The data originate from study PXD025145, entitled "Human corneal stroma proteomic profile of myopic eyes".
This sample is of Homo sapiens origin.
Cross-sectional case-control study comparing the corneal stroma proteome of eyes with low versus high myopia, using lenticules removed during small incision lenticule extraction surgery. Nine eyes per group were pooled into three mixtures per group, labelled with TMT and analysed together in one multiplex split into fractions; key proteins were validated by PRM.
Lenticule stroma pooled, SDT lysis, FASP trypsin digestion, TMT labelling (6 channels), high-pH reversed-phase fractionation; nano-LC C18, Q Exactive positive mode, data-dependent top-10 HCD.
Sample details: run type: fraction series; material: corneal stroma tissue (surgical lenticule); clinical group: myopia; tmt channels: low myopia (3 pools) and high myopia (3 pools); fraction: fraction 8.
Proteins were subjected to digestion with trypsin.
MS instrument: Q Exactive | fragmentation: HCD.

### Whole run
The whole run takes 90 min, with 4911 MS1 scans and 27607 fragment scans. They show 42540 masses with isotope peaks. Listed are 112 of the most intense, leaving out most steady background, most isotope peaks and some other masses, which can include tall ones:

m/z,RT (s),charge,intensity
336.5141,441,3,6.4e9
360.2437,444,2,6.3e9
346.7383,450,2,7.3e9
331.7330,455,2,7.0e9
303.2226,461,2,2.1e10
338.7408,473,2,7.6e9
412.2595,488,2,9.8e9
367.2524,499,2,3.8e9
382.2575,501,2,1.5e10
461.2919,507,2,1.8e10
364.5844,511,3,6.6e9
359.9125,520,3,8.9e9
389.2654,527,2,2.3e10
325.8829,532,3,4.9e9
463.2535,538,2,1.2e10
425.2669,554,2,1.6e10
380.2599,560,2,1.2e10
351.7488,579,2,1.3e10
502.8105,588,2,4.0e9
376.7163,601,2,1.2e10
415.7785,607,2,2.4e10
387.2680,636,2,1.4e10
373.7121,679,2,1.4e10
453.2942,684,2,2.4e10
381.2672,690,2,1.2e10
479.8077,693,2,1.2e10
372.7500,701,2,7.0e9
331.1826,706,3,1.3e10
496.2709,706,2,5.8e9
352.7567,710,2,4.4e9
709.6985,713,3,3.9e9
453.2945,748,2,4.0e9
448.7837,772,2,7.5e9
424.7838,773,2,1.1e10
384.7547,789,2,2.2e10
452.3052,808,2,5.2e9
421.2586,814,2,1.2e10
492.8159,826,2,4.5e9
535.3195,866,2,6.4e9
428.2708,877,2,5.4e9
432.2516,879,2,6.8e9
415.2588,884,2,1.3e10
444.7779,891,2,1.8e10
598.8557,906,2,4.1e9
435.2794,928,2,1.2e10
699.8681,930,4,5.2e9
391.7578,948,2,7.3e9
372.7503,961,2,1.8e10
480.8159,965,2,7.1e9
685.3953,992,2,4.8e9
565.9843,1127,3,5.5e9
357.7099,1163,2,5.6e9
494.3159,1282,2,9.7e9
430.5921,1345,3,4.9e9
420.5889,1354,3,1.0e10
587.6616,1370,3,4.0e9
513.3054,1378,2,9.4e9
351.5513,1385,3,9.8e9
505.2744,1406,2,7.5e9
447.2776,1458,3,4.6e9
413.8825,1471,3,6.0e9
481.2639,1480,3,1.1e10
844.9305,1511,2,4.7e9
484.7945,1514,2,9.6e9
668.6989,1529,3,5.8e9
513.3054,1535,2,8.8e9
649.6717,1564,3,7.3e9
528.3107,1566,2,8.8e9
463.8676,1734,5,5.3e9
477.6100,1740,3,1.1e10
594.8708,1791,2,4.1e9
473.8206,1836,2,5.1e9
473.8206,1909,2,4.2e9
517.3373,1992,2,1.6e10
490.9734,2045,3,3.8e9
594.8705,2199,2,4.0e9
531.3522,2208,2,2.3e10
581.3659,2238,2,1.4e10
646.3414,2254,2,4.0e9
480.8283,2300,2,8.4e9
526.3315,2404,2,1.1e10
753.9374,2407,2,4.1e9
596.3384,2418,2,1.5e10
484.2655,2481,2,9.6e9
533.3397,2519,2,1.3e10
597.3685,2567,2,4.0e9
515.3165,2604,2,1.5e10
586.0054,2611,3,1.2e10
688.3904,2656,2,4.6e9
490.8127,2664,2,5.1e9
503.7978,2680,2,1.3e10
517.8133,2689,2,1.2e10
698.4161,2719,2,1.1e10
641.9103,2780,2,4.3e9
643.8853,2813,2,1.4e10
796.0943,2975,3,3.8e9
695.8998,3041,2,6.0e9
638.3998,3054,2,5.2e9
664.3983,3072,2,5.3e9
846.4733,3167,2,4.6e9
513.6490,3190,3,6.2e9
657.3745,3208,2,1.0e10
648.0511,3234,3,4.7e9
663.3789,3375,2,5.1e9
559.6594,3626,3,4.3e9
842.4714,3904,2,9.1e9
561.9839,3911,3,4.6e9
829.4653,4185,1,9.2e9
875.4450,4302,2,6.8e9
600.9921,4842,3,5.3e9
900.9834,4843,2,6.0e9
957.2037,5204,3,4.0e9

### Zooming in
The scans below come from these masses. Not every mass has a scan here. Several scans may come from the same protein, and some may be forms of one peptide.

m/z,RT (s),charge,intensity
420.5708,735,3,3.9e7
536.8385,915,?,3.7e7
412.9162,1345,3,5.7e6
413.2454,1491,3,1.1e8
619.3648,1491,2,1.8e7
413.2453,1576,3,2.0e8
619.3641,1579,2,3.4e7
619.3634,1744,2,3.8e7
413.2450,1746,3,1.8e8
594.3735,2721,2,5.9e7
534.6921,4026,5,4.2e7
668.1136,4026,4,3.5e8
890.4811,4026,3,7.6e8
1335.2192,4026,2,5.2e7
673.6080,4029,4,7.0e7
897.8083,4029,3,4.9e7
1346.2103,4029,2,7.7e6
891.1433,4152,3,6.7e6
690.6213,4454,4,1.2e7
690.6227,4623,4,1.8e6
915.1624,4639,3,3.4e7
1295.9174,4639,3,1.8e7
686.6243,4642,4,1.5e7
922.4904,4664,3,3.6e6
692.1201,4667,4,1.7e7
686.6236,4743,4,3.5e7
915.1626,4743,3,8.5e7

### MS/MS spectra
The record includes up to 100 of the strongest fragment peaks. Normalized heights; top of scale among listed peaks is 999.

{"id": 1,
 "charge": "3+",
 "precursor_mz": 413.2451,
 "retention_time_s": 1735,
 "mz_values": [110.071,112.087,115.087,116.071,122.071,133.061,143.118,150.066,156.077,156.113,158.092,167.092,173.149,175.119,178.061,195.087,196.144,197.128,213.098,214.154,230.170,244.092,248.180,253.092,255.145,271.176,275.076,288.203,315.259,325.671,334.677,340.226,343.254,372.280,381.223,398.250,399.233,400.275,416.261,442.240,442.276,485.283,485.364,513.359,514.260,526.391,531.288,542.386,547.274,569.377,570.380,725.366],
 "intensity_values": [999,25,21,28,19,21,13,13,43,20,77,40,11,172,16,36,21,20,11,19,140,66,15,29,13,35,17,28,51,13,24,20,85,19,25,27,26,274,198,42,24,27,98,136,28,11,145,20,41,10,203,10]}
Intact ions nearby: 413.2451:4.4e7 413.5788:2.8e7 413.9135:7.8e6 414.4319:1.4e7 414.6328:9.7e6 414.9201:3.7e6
Ions assigned:
mz,ion
110.071,immonium H
112.087,immonium R-NH3
158.092,y1-NH3
167.092,GH-CO internal
175.119,y1
195.087,GH internal
230.170,tag ion
244.092,N[+0.9840]Q internal
253.092,HN[+0.9840] internal
271.176,y2-NH3
288.203,y2
315.259,a1
334.677,y5++
343.254,b1
372.280,a2
398.250,y3-H2O
399.233,y3-NH3
400.275,b2
416.261,y3
485.364,a3
513.359,b3
514.260,y4-NH3
531.288,y4
542.386,a4
570.380,b4
725.366,y6
First choice: [+229.1629]-LGLGHN[+0.9840]QIR (99%)
From: Biglycan (BGN, P21810)

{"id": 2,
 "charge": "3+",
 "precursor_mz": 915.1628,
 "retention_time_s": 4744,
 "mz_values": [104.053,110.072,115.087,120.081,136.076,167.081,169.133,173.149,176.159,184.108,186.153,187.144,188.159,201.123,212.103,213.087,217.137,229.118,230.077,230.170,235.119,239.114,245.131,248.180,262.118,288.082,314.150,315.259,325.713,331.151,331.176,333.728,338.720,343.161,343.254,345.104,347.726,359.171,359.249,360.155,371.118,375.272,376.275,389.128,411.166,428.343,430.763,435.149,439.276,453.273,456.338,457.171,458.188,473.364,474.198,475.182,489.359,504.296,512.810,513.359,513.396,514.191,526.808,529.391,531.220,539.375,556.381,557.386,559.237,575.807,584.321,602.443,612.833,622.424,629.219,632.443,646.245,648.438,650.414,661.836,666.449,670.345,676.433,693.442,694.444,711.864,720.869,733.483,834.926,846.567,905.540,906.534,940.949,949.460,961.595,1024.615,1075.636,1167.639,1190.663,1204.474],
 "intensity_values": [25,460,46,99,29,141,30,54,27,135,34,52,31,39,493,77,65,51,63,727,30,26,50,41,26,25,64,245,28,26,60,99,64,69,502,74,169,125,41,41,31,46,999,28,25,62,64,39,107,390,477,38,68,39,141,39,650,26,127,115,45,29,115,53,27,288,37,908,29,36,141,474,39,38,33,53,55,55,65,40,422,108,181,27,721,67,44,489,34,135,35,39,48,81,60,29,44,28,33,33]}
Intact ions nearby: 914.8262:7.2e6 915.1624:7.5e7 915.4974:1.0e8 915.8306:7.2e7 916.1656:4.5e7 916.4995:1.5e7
Ions assigned:
mz,ion
104.053,immonium M
110.072,immonium H
120.081,immonium F
184.108,PN-CO internal
201.123,LD-CO internal
212.103,PN internal
217.137,IM-CO internal
229.118,LD internal
230.077,DN internal
230.170,tag ion
235.119,HP internal
239.114,TH internal
245.131,IM internal
262.118,NF internal
288.082,N[+0.9840]GN[+0.9840] internal
315.259,a1
338.720,b4-H2O++
343.161,LDN internal
343.254,b1
345.104,DND internal
347.726,b4++
359.171,PNF internal
359.249,y1-NH3
376.275,y1
389.128,N[+0.9840]GN[+0.9840]T internal
428.343,a2
435.149,FN[+0.9840]GN[+0.9840] internal
453.273,b6++
456.338,b2
458.188,LDND internal
474.198,PNFN[+0.9840] internal
489.359,y2
526.808,b7++
529.391,a3
531.220,PNFN[+0.9840]G internal
539.375,b3-H2O
557.386,b3
575.807,b8-NH3++
584.321,b8++
602.443,y3
612.833,b9++
646.245,PNFN[+0.9840]GN[+0.9840] internal
661.836,b10-NH3++
666.449,a4
670.345,b10++
676.433,b4-H2O
694.444,b4
711.864,b11-H2O++
720.869,b11++
733.483,y4
834.926,b13++
846.567,y5
905.540,b6
940.949,b15-NH3++
949.460,b15++
961.595,y6
1075.636,y7
1167.639,b8
1190.663,y8
First choice: [+229.1629]-IITHPNFN[+0.9840]GN[+0.9840]TLDNDIMLIK[+229.1629] (99%)
From: Trypsin (P00761, Sus scrofa), a common contaminant

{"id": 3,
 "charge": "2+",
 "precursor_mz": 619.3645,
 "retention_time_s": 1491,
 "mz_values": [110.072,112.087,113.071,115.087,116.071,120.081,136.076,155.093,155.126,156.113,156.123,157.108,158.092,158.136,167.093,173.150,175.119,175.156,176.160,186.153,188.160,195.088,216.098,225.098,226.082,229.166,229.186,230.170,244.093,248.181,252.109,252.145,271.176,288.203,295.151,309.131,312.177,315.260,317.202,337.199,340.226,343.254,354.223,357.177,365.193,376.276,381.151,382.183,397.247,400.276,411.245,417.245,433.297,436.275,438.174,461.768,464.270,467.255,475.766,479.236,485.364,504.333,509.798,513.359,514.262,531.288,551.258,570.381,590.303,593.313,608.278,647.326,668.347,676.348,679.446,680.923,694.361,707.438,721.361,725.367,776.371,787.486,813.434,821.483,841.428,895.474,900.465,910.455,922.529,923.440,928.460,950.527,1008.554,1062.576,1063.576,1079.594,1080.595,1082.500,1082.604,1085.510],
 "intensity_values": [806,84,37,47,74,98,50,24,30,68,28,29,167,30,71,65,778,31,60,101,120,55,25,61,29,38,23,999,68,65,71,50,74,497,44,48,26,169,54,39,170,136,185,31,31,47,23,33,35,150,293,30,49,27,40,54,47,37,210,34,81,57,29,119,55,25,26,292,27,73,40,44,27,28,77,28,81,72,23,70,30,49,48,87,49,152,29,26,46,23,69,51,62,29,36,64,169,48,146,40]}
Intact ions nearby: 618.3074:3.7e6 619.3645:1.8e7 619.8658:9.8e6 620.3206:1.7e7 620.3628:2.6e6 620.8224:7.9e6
Same neutral mass as scan 1, at another charge, but 4 min earlier. A modification may sit on another residue here, which would move the fragments between the two sites. Shared peaks include scan 1's b1, b2, b3, b4, y1, y2, y4 and y6.
Ions assigned:
mz,ion
110.072,immonium H
112.087,immonium R-NH3
157.108,y1-H2O
158.092,y1-NH3
167.093,GH-CO internal
175.119,y1
195.088,GH internal
216.098,NQ[+0.9840]-CO internal
230.170,tag ion
244.093,NQ[+0.9840] internal
252.109,HN internal
271.176,y2-NH3
288.203,y2
309.131,GHN internal
315.260,a1
343.254,b1
354.223,b5++
357.177,NQ[+0.9840]I internal
365.193,GLGH internal
381.151,HNQ[+0.9840] internal
400.276,b2
411.245,b6++
417.245,y3
438.174,GHNQ[+0.9840] internal
467.255,b7-NH3++
475.766,b7++
485.364,a3
513.359,b3
514.262,y4-NH3
531.288,y4
570.381,b4
668.347,y5
679.446,a5
707.438,b5
725.367,y6
821.483,b6
895.474,y8
922.529,a7
950.527,b7
First choice: [+229.1629]-LGLGHNQ[+0.9840]IR (99%)
From: Biglycan (BGN, P21810)

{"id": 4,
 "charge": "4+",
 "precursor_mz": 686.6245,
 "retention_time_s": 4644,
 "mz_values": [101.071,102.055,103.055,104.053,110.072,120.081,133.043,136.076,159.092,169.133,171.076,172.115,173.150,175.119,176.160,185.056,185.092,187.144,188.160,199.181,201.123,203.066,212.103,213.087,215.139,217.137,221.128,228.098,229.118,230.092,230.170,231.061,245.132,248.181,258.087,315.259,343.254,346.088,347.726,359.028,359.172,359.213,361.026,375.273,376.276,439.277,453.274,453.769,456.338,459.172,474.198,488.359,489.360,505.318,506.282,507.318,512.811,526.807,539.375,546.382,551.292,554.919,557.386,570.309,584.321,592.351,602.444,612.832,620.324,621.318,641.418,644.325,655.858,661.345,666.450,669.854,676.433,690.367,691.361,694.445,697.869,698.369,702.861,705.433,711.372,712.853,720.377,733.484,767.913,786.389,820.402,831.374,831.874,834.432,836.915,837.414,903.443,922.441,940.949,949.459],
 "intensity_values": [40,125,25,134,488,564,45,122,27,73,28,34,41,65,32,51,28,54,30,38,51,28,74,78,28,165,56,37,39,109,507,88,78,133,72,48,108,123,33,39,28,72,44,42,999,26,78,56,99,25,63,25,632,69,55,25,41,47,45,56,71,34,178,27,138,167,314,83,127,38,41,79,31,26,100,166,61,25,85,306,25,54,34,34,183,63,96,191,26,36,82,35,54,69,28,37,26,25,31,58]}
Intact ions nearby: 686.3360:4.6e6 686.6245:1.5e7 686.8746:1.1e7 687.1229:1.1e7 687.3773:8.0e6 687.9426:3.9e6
The same neutral mass as scan 2, at another charge, but 2 min earlier. A modification may sit on another residue here, which would move the fragments between the two sites. Recurring here: that scan's b7++, b8++, b9++, b15++, y1, y2, y3 and y4.
Ions assigned:
mz,ion
104.053,immonium M
110.072,immonium H
120.081,immonium F
187.144,IT-CO internal
201.123,LD-CO internal
203.066,DN[+0.9840]-CO internal
212.103,PN internal
215.139,IT internal
217.137,IM-CO internal
229.118,LD internal
230.170,tag ion
231.061,DN[+0.9840] internal
245.132,IM internal
315.259,a1
343.254,b1
346.088,DN[+0.9840]D internal
347.726,b4++
359.172,PNF internal
376.276,y1
453.274,b6++
456.338,b2
459.172,LDN[+0.9840]D internal
474.198,PNFN[+0.9840] internal
489.360,y2
526.807,b7++
539.375,b3-H2O
557.386,b3
584.321,b8++
602.444,y3
612.832,b9++
661.345,b10-NH3++
666.450,a4
669.854,b10++
676.433,b4-H2O
694.445,b4
711.372,b11-H2O++
720.377,b11++
733.484,y4
767.913,b12-H2O++
834.432,b13++
940.949,b15-NH3++
949.459,b15++
First choice: [+229.1629]-IITHPNFN[+0.9840]GNTLDN[+0.9840]DIMLIK[+229.1629] (95%)
From: Trypsin (P00761, Sus scrofa), a common contaminant

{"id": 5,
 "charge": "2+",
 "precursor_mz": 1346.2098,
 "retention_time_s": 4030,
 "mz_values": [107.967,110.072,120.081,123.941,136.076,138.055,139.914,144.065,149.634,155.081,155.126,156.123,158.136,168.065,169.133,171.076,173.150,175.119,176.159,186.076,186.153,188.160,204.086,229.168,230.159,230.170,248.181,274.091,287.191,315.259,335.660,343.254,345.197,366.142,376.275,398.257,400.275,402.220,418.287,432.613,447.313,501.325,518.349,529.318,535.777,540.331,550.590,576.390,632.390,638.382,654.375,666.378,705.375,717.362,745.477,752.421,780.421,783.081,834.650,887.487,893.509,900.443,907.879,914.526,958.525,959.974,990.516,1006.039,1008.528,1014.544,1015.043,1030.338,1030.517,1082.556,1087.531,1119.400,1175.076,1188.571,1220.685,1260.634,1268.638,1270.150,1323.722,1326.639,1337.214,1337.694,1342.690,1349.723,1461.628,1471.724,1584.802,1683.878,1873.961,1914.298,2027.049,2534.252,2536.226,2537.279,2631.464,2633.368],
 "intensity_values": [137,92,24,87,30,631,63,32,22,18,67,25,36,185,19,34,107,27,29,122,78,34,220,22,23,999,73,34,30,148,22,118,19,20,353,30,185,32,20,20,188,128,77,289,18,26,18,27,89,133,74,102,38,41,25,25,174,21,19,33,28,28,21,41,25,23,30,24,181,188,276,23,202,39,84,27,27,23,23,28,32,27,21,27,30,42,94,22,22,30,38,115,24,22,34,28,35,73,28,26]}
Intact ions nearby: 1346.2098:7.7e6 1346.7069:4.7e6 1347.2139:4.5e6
Ions assigned:
mz,ion
110.072,immonium H
120.081,immonium F
230.170,tag ion
315.259,a1
343.254,b1
376.275,y1
400.275,b2
447.313,y2
501.325,a3
518.349,y3
529.318,b3
632.390,y4
638.382,a4
666.378,b4
745.477,y5
752.421,a5
780.421,b5
893.509,b6
900.443,b14++
990.516,b7-H2O
1008.528,b7
1030.517,b16++
1087.531,b17++
1175.076,y19++
1220.685,b9
1268.638,y9-NH3
1337.214,prec-H2O++
1337.694,prec-NH3++
1342.690,y10
1349.723,b10
1471.724,y11
1584.802,y12
1683.878,y13
First choice: [+229.1629]-LGEHNIDVLEGNEQFINAAK[+229.1629] and a sodium ion in place of a proton (+21.982 Da), position not fixed by the fragments (90%)
From: Trypsin (P00761, Sus scrofa), a common contaminant

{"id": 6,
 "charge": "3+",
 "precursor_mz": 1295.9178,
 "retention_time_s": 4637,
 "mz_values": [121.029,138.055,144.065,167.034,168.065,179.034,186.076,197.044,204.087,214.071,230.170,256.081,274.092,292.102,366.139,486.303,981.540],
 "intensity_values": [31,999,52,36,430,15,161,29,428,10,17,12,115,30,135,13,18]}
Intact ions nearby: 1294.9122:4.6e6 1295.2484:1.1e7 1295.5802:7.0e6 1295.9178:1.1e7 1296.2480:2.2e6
Ions assigned: no ion series assigned
First choice: no reliable match

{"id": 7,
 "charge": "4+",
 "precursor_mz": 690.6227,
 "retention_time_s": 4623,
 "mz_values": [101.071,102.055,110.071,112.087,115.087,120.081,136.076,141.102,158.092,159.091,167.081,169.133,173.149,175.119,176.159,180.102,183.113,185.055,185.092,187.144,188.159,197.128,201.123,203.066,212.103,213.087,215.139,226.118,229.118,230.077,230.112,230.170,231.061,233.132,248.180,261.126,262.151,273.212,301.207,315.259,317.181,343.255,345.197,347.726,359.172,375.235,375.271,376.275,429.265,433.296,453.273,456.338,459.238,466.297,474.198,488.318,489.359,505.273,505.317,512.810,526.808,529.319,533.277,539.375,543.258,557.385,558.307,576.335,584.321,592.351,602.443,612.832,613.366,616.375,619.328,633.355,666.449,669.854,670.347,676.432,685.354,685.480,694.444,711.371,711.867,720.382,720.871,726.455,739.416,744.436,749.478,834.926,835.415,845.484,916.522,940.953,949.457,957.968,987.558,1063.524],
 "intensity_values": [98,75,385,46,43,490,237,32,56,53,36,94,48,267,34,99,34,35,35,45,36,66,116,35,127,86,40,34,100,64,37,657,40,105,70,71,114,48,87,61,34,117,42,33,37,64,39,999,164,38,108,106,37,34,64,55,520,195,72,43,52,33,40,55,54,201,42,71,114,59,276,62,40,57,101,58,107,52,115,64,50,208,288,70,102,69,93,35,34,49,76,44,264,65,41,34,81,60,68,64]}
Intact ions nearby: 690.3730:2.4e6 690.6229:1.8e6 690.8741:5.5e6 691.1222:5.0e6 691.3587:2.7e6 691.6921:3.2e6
Compared with scan 4, the neutral mass is about 15.99 Da heavier. Recurring here: that scan's b6++, b7++, b8++, b9++, b15++, y1, y2 and y3. Shifted by that mass: scan 4's y4 to 749.478.
Ions assigned:
mz,ion
110.071,immonium H
120.081,immonium F
187.144,IT-CO internal
197.128,IT-H2O internal
201.123,LD-CO internal
212.103,PN internal
215.139,IT internal
229.118,LD internal
230.077,DN internal
230.170,tag ion
233.132,IM[+15.9949]-CO internal
261.126,IM[+15.9949] internal
315.259,a1
343.255,b1
347.726,b4++
359.172,PNF internal
376.275,y1
453.273,b6++
456.338,b2
474.198,PNFN[+0.9840] internal
489.359,y2
526.808,b7++
539.375,b3-H2O
557.385,b3
584.321,b8++
602.443,y3
612.832,b9++
666.449,a4
670.347,b10++
676.432,b4-H2O
685.480,y4-CH4SO
694.444,b4
711.867,b11-H2O++
720.871,b11++
749.478,y4
834.926,b13++
940.953,b15-NH3++
949.457,b15++
First choice: [+229.1629]-IITHPNFN[+0.9840]GN[+0.9840]TLDNDIM[+15.9949]LIK[+229.1629] (80%); else [+229.1629]-IITHPNFN[+0.9840]GNTLDN[+0.9840]DIM[+15.9949]LIK[+229.1629] (15%)
Too few site-determining ions to place the modification firmly.
From: Trypsin (P00761, Sus scrofa), a common contaminant

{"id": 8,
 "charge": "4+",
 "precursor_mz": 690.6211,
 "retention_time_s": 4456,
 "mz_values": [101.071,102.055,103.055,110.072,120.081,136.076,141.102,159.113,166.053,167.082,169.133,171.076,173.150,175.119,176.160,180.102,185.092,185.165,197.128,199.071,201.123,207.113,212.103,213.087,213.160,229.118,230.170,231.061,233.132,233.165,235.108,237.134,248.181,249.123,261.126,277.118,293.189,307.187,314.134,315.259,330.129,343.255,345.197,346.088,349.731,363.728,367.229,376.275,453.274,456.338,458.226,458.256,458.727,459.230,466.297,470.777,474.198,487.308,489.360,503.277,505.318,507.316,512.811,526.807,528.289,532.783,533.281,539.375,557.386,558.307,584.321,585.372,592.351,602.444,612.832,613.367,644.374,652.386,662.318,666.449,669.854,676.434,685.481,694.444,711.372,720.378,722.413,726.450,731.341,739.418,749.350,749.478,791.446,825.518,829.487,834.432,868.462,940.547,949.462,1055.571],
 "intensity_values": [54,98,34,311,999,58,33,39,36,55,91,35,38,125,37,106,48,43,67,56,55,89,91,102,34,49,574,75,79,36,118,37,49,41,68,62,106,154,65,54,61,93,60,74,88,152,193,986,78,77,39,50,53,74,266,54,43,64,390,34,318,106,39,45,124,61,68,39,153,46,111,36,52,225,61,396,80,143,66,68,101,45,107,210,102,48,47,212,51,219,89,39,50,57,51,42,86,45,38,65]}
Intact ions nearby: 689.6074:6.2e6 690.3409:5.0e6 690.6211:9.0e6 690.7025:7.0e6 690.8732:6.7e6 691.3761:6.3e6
Compared with scan 4, this peptide measures about 15.99 Da heavier. The peaks in common include scan 4's b9++, b10++, b11++, b13++, b15++, y1, y2 and y3. Shifted by that mass: scan 4's y4 to 749.478.
Ions assigned:
mz,ion
110.072,immonium H
120.081,immonium F
230.170,tag ion
315.259,a1
343.255,b1
346.088,DN[+0.9840]D internal
376.275,y1
453.274,b6++
456.338,b2
474.198,PNFN[+0.9840] internal
489.360,y2
526.807,b7++
539.375,b3-H2O
557.386,b3
584.321,b8++
602.444,y3
612.832,b9++
666.449,a4
669.854,b10++
676.434,b4-H2O
685.481,y4-CH4SO
694.444,b4
711.372,b11-H2O++
720.378,b11++
749.478,y4
834.432,b13++
949.462,b15++
First choice: [+229.1629]-IITHPNFN[+0.9840]GNTLDN[+0.9840]DIM[+15.9949]LIK[+229.1629] (95%)
From: Trypsin (P00761, Sus scrofa), a common contaminant

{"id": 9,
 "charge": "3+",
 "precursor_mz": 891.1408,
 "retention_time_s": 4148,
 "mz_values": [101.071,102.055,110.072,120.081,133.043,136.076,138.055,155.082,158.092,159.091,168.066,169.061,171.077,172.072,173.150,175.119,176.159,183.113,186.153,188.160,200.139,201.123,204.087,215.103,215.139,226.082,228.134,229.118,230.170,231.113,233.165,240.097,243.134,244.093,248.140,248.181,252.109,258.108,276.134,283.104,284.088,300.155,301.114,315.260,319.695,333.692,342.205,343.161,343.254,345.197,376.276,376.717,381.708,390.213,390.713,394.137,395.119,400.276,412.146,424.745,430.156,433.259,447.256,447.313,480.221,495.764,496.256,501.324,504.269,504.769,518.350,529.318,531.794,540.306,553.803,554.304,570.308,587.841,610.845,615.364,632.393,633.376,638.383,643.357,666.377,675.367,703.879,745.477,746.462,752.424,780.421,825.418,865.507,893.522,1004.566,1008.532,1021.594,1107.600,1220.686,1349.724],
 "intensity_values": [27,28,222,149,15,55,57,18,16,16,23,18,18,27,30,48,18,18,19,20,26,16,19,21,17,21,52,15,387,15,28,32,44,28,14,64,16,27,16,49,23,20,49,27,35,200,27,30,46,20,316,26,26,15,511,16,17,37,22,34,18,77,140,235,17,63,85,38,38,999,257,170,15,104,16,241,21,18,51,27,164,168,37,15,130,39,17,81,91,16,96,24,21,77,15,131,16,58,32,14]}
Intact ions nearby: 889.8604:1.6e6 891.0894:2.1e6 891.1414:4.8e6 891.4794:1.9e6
Ions assigned:
mz,ion
101.071,immonium Q
102.055,immonium E
110.072,immonium H
120.081,immonium F
172.072,GN internal
200.139,NI-CO internal
201.123,ID-CO internal
215.103,DV internal
215.139,LE-CO internal
226.082,NE-H2O internal
228.134,NI internal
229.118,ID internal
230.170,tag ion
240.097,EQ-H2O internal
243.134,LE internal
244.093,NE internal
248.140,QF-CO internal
252.109,HN internal
258.108,EQ internal
276.134,QF internal
283.104,EGN-H2O internal
300.155,LEG internal
301.114,EGN internal
315.260,a1
333.692,b4++
342.205,VLE internal
343.161,NID internal
343.254,b1
376.276,y1
381.708,b5-H2O++
390.713,b5++
400.276,b2
430.156,EGNE internal
447.256,b6++
447.313,y2
480.221,HNID internal
495.764,b7-H2O++
496.256,b7-NH3++
501.324,a3
504.769,b7++
518.350,y3
529.318,b3
554.304,b8++
610.845,b9++
615.364,y4-H2O
633.376,y4
638.383,a4
666.377,b4
675.367,b10++
703.879,b11++
746.462,y5
752.424,a5
780.421,b5
825.418,b13++
1004.566,y7-NH3
1008.532,b7
1021.594,y7
1107.600,b8
1220.686,b9
1349.724,b10
First choice: [+229.1629]-LGEHNIDVLEGNEQFIN[+0.9840]AAK[+229.1629] at M+1 (85%)
From: Trypsin (P00761, Sus scrofa), a common contaminant

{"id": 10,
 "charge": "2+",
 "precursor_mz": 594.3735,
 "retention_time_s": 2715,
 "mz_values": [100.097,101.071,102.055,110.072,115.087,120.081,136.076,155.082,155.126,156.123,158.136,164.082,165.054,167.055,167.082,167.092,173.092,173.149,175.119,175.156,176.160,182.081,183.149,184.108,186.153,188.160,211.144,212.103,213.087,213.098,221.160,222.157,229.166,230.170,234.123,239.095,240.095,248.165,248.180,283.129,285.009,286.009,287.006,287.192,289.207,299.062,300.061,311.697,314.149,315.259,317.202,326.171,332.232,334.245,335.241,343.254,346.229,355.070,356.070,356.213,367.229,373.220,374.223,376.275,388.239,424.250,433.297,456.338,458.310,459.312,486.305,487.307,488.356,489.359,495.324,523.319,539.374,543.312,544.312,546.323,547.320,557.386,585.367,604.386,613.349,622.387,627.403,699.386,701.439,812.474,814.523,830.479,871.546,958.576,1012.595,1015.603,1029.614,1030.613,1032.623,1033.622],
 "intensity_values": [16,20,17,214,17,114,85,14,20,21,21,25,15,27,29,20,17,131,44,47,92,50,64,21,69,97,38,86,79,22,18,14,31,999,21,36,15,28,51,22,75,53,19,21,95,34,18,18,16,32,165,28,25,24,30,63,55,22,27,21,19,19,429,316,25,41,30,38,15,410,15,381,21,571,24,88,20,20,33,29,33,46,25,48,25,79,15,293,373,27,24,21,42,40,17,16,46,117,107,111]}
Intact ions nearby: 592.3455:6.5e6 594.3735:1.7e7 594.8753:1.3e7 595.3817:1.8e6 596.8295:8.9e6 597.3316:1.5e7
Ions assigned:
mz,ion
183.149,LP-CO internal
211.144,LP internal
213.087,PD internal
230.170,tag ion
289.207,a1
317.202,b1
326.171,LPD internal
346.229,a2
356.213,b2-H2O
374.223,b2
376.275,y1
459.312,a3
487.307,b3
489.359,y2
585.367,prec-H2O++
604.386,y3
699.386,b5
701.439,y4
812.474,b6
814.523,y5
871.546,y6
First choice: [+229.1629]-SGLPDLK[+229.1629] (99%)
From: Biglycan (BGN, P21810)

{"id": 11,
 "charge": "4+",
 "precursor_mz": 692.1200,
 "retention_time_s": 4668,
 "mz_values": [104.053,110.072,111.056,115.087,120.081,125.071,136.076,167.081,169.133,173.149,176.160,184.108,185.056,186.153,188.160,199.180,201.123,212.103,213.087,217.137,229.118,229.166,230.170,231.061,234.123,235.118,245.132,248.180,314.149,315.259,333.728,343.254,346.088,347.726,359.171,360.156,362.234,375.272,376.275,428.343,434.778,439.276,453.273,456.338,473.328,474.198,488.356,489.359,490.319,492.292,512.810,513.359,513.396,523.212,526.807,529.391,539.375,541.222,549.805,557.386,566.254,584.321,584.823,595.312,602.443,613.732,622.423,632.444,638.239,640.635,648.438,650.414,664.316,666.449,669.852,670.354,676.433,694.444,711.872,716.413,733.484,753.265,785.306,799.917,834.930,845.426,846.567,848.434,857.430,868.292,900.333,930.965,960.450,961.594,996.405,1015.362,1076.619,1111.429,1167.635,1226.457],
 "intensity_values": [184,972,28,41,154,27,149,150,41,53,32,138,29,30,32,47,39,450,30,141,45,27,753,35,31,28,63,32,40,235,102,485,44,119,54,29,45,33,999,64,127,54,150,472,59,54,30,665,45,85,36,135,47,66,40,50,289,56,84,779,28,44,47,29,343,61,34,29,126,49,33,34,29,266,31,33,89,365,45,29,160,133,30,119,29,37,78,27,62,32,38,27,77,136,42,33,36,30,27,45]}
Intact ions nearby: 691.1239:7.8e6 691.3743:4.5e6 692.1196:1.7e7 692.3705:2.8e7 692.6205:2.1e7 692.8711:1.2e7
Compared with scan 4, the neutral mass is about 21.98 Da heavier. The peaks in common include that scan's b4, b4++, b6++, b7++, y1, y2, y3 and y4. Moved by the same mass, divided by the ion's charge: that scan's b15++ to 960.450.
Ions assigned:
mz,ion
104.053,immonium M
110.072,immonium H
120.081,immonium F
184.108,PN-CO internal
201.123,DI-CO internal
212.103,PN internal
217.137,IM-CO internal
229.118,DI internal
230.170,tag ion
235.118,HP internal
245.132,IM internal
315.259,a1
343.254,b1
347.726,b4++
359.171,PNF internal
360.156,DIM internal
376.275,y1
428.343,a2
453.273,b6++
456.338,b2
474.198,NDIM internal
489.359,y2
526.807,b7++
529.391,a3
539.375,b3-H2O
557.386,b3
602.443,y3
666.449,a4
676.433,b4-H2O
694.444,b4
733.484,y4
846.567,y5
848.434,y13-H2O++
857.430,y13++
930.965,y14++
960.450,b15++
961.594,y6
First choice: [+229.1629]-IITHPNFNGNTLDNDIMLIK[+229.1629] with an aluminium ion in place of three protons (+23.958 Da) (unlocalised) (90%)
From: Trypsin (P00761, Sus scrofa), a common contaminant

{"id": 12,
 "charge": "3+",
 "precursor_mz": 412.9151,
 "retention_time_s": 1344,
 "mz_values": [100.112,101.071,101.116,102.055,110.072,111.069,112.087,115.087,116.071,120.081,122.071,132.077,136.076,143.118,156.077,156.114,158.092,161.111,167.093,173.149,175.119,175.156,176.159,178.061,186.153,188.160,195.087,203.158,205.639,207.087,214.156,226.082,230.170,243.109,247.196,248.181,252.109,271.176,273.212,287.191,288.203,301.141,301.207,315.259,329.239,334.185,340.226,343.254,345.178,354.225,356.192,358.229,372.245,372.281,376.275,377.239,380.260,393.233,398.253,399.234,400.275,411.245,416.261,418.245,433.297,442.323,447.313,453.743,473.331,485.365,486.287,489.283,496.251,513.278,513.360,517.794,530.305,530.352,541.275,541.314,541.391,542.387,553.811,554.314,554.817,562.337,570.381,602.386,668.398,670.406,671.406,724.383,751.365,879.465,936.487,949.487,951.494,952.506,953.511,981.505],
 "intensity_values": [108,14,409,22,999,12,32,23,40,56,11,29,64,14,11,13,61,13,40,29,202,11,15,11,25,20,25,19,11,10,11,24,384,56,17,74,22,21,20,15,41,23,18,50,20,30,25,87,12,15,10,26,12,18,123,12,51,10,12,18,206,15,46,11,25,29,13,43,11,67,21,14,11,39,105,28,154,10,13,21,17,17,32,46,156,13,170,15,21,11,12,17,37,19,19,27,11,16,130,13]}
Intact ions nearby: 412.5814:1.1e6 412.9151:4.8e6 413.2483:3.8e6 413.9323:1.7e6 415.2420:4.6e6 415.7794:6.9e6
Relative to scan 1, the neutral mass is about 0.99 Da lighter. The peaks in common include scan 1's b1, b2, b3, b4, y1, y2 and y3. Moved by the same mass, divided by the ion's charge: that scan's y4 to 530.305, y5++ to 334.185, y6 to 724.383.
Ions assigned:
mz,ion
101.071,immonium Q
110.072,immonium H
112.087,immonium R-NH3
158.092,y1-NH3
167.093,GH-CO internal
175.119,y1
195.087,GH internal
230.170,tag ion
243.109,NQ internal
252.109,HN internal
271.176,y2-NH3
288.203,y2
315.259,a1
334.185,y5++
343.254,b1
354.225,b5++
356.192,NQI internal
372.281,a2
398.253,y3-H2O
399.234,y3-NH3
400.275,b2
411.245,b6++
416.261,y3
485.365,a3
513.278,y4-NH3
513.360,b3
530.305,y4
542.387,a4
570.381,b4
724.383,y6
First choice: [+229.1629]-LGLGHNQIR (90%)
From: Biglycan (BGN, P21810)

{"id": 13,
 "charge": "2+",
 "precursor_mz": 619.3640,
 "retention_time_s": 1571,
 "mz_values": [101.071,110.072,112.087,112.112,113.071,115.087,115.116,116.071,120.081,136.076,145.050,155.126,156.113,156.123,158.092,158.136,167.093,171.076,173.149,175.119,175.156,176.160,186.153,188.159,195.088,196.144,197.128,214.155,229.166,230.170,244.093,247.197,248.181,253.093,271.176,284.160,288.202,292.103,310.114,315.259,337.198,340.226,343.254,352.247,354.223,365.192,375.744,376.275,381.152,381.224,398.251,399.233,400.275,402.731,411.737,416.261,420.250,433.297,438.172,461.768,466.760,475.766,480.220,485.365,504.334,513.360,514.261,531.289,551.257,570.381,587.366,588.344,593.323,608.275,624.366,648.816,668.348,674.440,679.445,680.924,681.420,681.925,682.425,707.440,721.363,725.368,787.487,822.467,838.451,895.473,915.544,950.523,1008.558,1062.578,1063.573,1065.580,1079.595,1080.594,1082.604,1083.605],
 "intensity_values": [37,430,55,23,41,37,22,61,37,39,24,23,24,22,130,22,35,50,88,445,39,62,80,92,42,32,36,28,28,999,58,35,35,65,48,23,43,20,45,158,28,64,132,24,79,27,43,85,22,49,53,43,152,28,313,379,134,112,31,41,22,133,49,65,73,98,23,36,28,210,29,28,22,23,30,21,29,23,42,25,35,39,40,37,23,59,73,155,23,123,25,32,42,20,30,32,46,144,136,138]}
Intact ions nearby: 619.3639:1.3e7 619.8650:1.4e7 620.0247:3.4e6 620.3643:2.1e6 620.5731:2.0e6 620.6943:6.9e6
Same neutral mass as scan 1, at another charge, but 3 min earlier. Shared peaks include scan 1's b2, b3, b4, y1, y2, y3, y4 and y6.
Ions assigned:
mz,ion
101.071,immonium Q
110.072,immonium H
112.087,immonium R-NH3
158.092,y1-NH3
167.093,GH-CO internal
175.119,y1
195.088,GH internal
230.170,tag ion
244.093,N[+0.9840]Q internal
253.093,HN[+0.9840] internal
271.176,y2-NH3
288.202,y2
310.114,GHN[+0.9840] internal
315.259,a1
343.254,b1
354.223,b5++
365.192,GLGH internal
381.152,HN[+0.9840]Q internal
398.251,y3-H2O
399.233,y3-NH3
400.275,b2
402.731,b6-H2O++
411.737,b6++
416.261,y3
438.172,GHN[+0.9840]Q internal
466.760,b7-H2O++
475.766,b7++
485.365,a3
513.360,b3
514.261,y4-NH3
531.289,y4
570.381,b4
668.348,y5
679.445,a5
707.440,b5
725.368,y6
822.467,b6
838.451,y7
895.473,y8
950.523,b7
First choice: [+229.1629]-LGLGHN[+0.9840]QIR (99%)
From: Biglycan (BGN, P21810)

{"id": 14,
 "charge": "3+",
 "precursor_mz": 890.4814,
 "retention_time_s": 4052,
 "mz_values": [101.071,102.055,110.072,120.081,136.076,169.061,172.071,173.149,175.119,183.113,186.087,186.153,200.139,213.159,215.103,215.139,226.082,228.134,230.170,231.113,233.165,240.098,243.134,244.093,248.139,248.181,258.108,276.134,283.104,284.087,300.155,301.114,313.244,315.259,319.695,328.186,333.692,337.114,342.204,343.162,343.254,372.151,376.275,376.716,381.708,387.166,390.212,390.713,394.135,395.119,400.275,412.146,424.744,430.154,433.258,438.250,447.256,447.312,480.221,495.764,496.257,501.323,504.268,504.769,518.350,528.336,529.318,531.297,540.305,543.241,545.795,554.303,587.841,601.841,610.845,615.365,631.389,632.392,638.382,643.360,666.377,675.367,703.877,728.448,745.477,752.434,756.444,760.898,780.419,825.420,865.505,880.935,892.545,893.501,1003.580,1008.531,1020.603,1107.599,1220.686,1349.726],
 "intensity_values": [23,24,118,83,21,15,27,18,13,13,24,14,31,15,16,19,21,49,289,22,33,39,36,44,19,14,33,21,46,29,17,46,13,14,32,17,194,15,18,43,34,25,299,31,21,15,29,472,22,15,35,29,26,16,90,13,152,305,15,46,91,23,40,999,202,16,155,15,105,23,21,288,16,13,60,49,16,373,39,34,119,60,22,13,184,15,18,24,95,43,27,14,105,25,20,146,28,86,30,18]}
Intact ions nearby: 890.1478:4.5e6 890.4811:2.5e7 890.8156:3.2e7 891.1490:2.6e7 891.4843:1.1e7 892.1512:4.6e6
Compared with scan 5, this peptide measures about 21.98 Da lighter. The peaks in common include that scan's b7, b9, b10, y1, y2, y3, y4 and y5.
Ions assigned:
mz,ion
101.071,immonium Q
102.055,immonium E
110.072,immonium H
120.081,immonium F
172.071,GN internal
186.087,NA internal
200.139,NI-CO internal
213.159,VL internal
215.103,DV internal
215.139,LE-CO internal
226.082,NE-H2O internal
228.134,NI internal
230.170,tag ion
240.098,EQ-H2O internal
243.134,LE internal
244.093,NE internal
248.139,QF-CO internal
258.108,EQ internal
276.134,QF internal
283.104,EGN-H2O internal
300.155,LEG internal
301.114,EGN internal
315.259,a1
328.186,IDV internal
333.692,b4++
342.204,VLE internal
343.162,NID internal
343.254,b1
372.151,NEQ internal
376.275,y1
381.708,b5-H2O++
390.713,b5++
400.275,b2
430.154,EGNE internal
438.250,b6-H2O++
447.256,b6++
447.312,y2
480.221,HNID internal
495.764,b7-H2O++
496.257,b7-NH3++
501.323,a3
504.769,b7++
518.350,y3
529.318,b3
545.795,b8-NH3++
554.303,b8++
601.841,b9-H2O++
610.845,b9++
615.365,y4-NH3
632.392,y4
638.382,a4
666.377,b4
675.367,b10++
703.877,b11++
728.448,y5-NH3
745.477,y5
760.898,b12++
780.419,b5
825.420,b13++
865.505,a6
880.935,b14-NH3++
892.545,y6
893.501,b6
1003.580,y7-NH3
1008.531,b7
1020.603,y7
1107.599,b8
1220.686,b9
1349.726,b10
First choice: [+229.1629]-LGEHNIDVLEGNEQFINAAK[+229.1629] (99%)
From: Trypsin (P00761, Sus scrofa), a common contaminant

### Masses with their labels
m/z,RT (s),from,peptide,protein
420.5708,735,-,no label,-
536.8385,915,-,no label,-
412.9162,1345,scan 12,[+229.1629]-LGLGHNQIR,BGN
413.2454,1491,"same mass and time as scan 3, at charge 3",[+229.1629]-LGLGHNQ[+0.9840]IR,BGN
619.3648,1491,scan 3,[+229.1629]-LGLGHNQ[+0.9840]IR,BGN
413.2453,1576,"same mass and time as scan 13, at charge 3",[+229.1629]-LGLGHN[+0.9840]QIR,BGN
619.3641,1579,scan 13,[+229.1629]-LGLGHN[+0.9840]QIR,BGN
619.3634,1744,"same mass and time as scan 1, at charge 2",[+229.1629]-LGLGHN[+0.9840]QIR,BGN
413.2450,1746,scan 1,[+229.1629]-LGLGHN[+0.9840]QIR,BGN
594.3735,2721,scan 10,[+229.1629]-SGLPDLK[+229.1629],BGN
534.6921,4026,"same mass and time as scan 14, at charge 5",[+229.1629]-LGEHNIDVLEGNEQFINAAK[+229.1629],"Trypsin (P00761) of Sus scrofa, a contaminant"
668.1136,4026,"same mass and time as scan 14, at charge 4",[+229.1629]-LGEHNIDVLEGNEQFINAAK[+229.1629],"Trypsin (P00761) of Sus scrofa, a contaminant"
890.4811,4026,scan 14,[+229.1629]-LGEHNIDVLEGNEQFINAAK[+229.1629],"Trypsin (P00761) of Sus scrofa, a contaminant"
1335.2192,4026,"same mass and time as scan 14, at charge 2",[+229.1629]-LGEHNIDVLEGNEQFINAAK[+229.1629],"Trypsin (P00761) of Sus scrofa, a contaminant"
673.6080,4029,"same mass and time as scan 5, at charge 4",[+229.1629]-LGEHNIDVLEGNEQFINAAK[+229.1629] with a sodium ion in place of a proton (+21.982 Da) (unlocalised),"Trypsin (P00761) of Sus scrofa, a contaminant"
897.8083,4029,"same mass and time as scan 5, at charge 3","[+229.1629]-LGEHNIDVLEGNEQFINAAK[+229.1629], carrying a sodium ion in place of a proton (+21.982 Da) at an undetermined site","Trypsin (P00761) of Sus scrofa, a contaminant"
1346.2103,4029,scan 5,"[+229.1629]-LGEHNIDVLEGNEQFINAAK[+229.1629] plus a sodium ion in place of a proton (+21.982 Da), site not determined","Trypsin (P00761) of Sus scrofa, a contaminant"
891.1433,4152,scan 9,[+229.1629]-LGEHNIDVLEGNEQFIN[+0.9840]AAK[+229.1629] at M+1,"Trypsin (P00761) of Sus scrofa, a contaminant"
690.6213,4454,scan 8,[+229.1629]-IITHPNFN[+0.9840]GNTLDN[+0.9840]DIM[+15.9949]LIK[+229.1629],"Trypsin (P00761) of Sus scrofa, a contaminant"
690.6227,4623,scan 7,[+229.1629]-IITHPNFN[+0.9840]GN[+0.9840]TLDNDIM[+15.9949]LIK[+229.1629] (site uncertain),"Trypsin (P00761) of Sus scrofa, a contaminant"
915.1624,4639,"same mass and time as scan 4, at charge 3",[+229.1629]-IITHPNFN[+0.9840]GNTLDN[+0.9840]DIMLIK[+229.1629],"Trypsin (P00761) of Sus scrofa, a contaminant"
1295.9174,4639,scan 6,no label,-
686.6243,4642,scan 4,[+229.1629]-IITHPNFN[+0.9840]GNTLDN[+0.9840]DIMLIK[+229.1629],"Trypsin (P00761) of Sus scrofa, a contaminant"
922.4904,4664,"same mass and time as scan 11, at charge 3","[+229.1629]-IITHPNFNGNTLDNDIMLIK[+229.1629] plus an aluminium ion in place of three protons (+23.958 Da), site not determined","Trypsin (P00761) of Sus scrofa, a contaminant"
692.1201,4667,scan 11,"[+229.1629]-IITHPNFNGNTLDNDIMLIK[+229.1629] plus an aluminium ion in place of three protons (+23.958 Da), site not determined","Trypsin (P00761) of Sus scrofa, a contaminant"
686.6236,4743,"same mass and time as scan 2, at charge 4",[+229.1629]-IITHPNFN[+0.9840]GN[+0.9840]TLDNDIMLIK[+229.1629],"Trypsin (P00761) of Sus scrofa, a contaminant"
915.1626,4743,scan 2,[+229.1629]-IITHPNFN[+0.9840]GN[+0.9840]TLDNDIMLIK[+229.1629],"Trypsin (P00761) of Sus scrofa, a contaminant"

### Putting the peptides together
- Scans 1, 3, 10, 12 and 13: 2 peptides of Biglycan (BGN, P21810). These scans cover residues 258-266 and 294-300 of its 368 residues.
- Scans 2, 4, 5, 7, 8, 9, 11 and 14: 2 peptides of Trypsin (P00761, Sus scrofa), a common contaminant. These scans cover residues 58-97 of its 231 residues.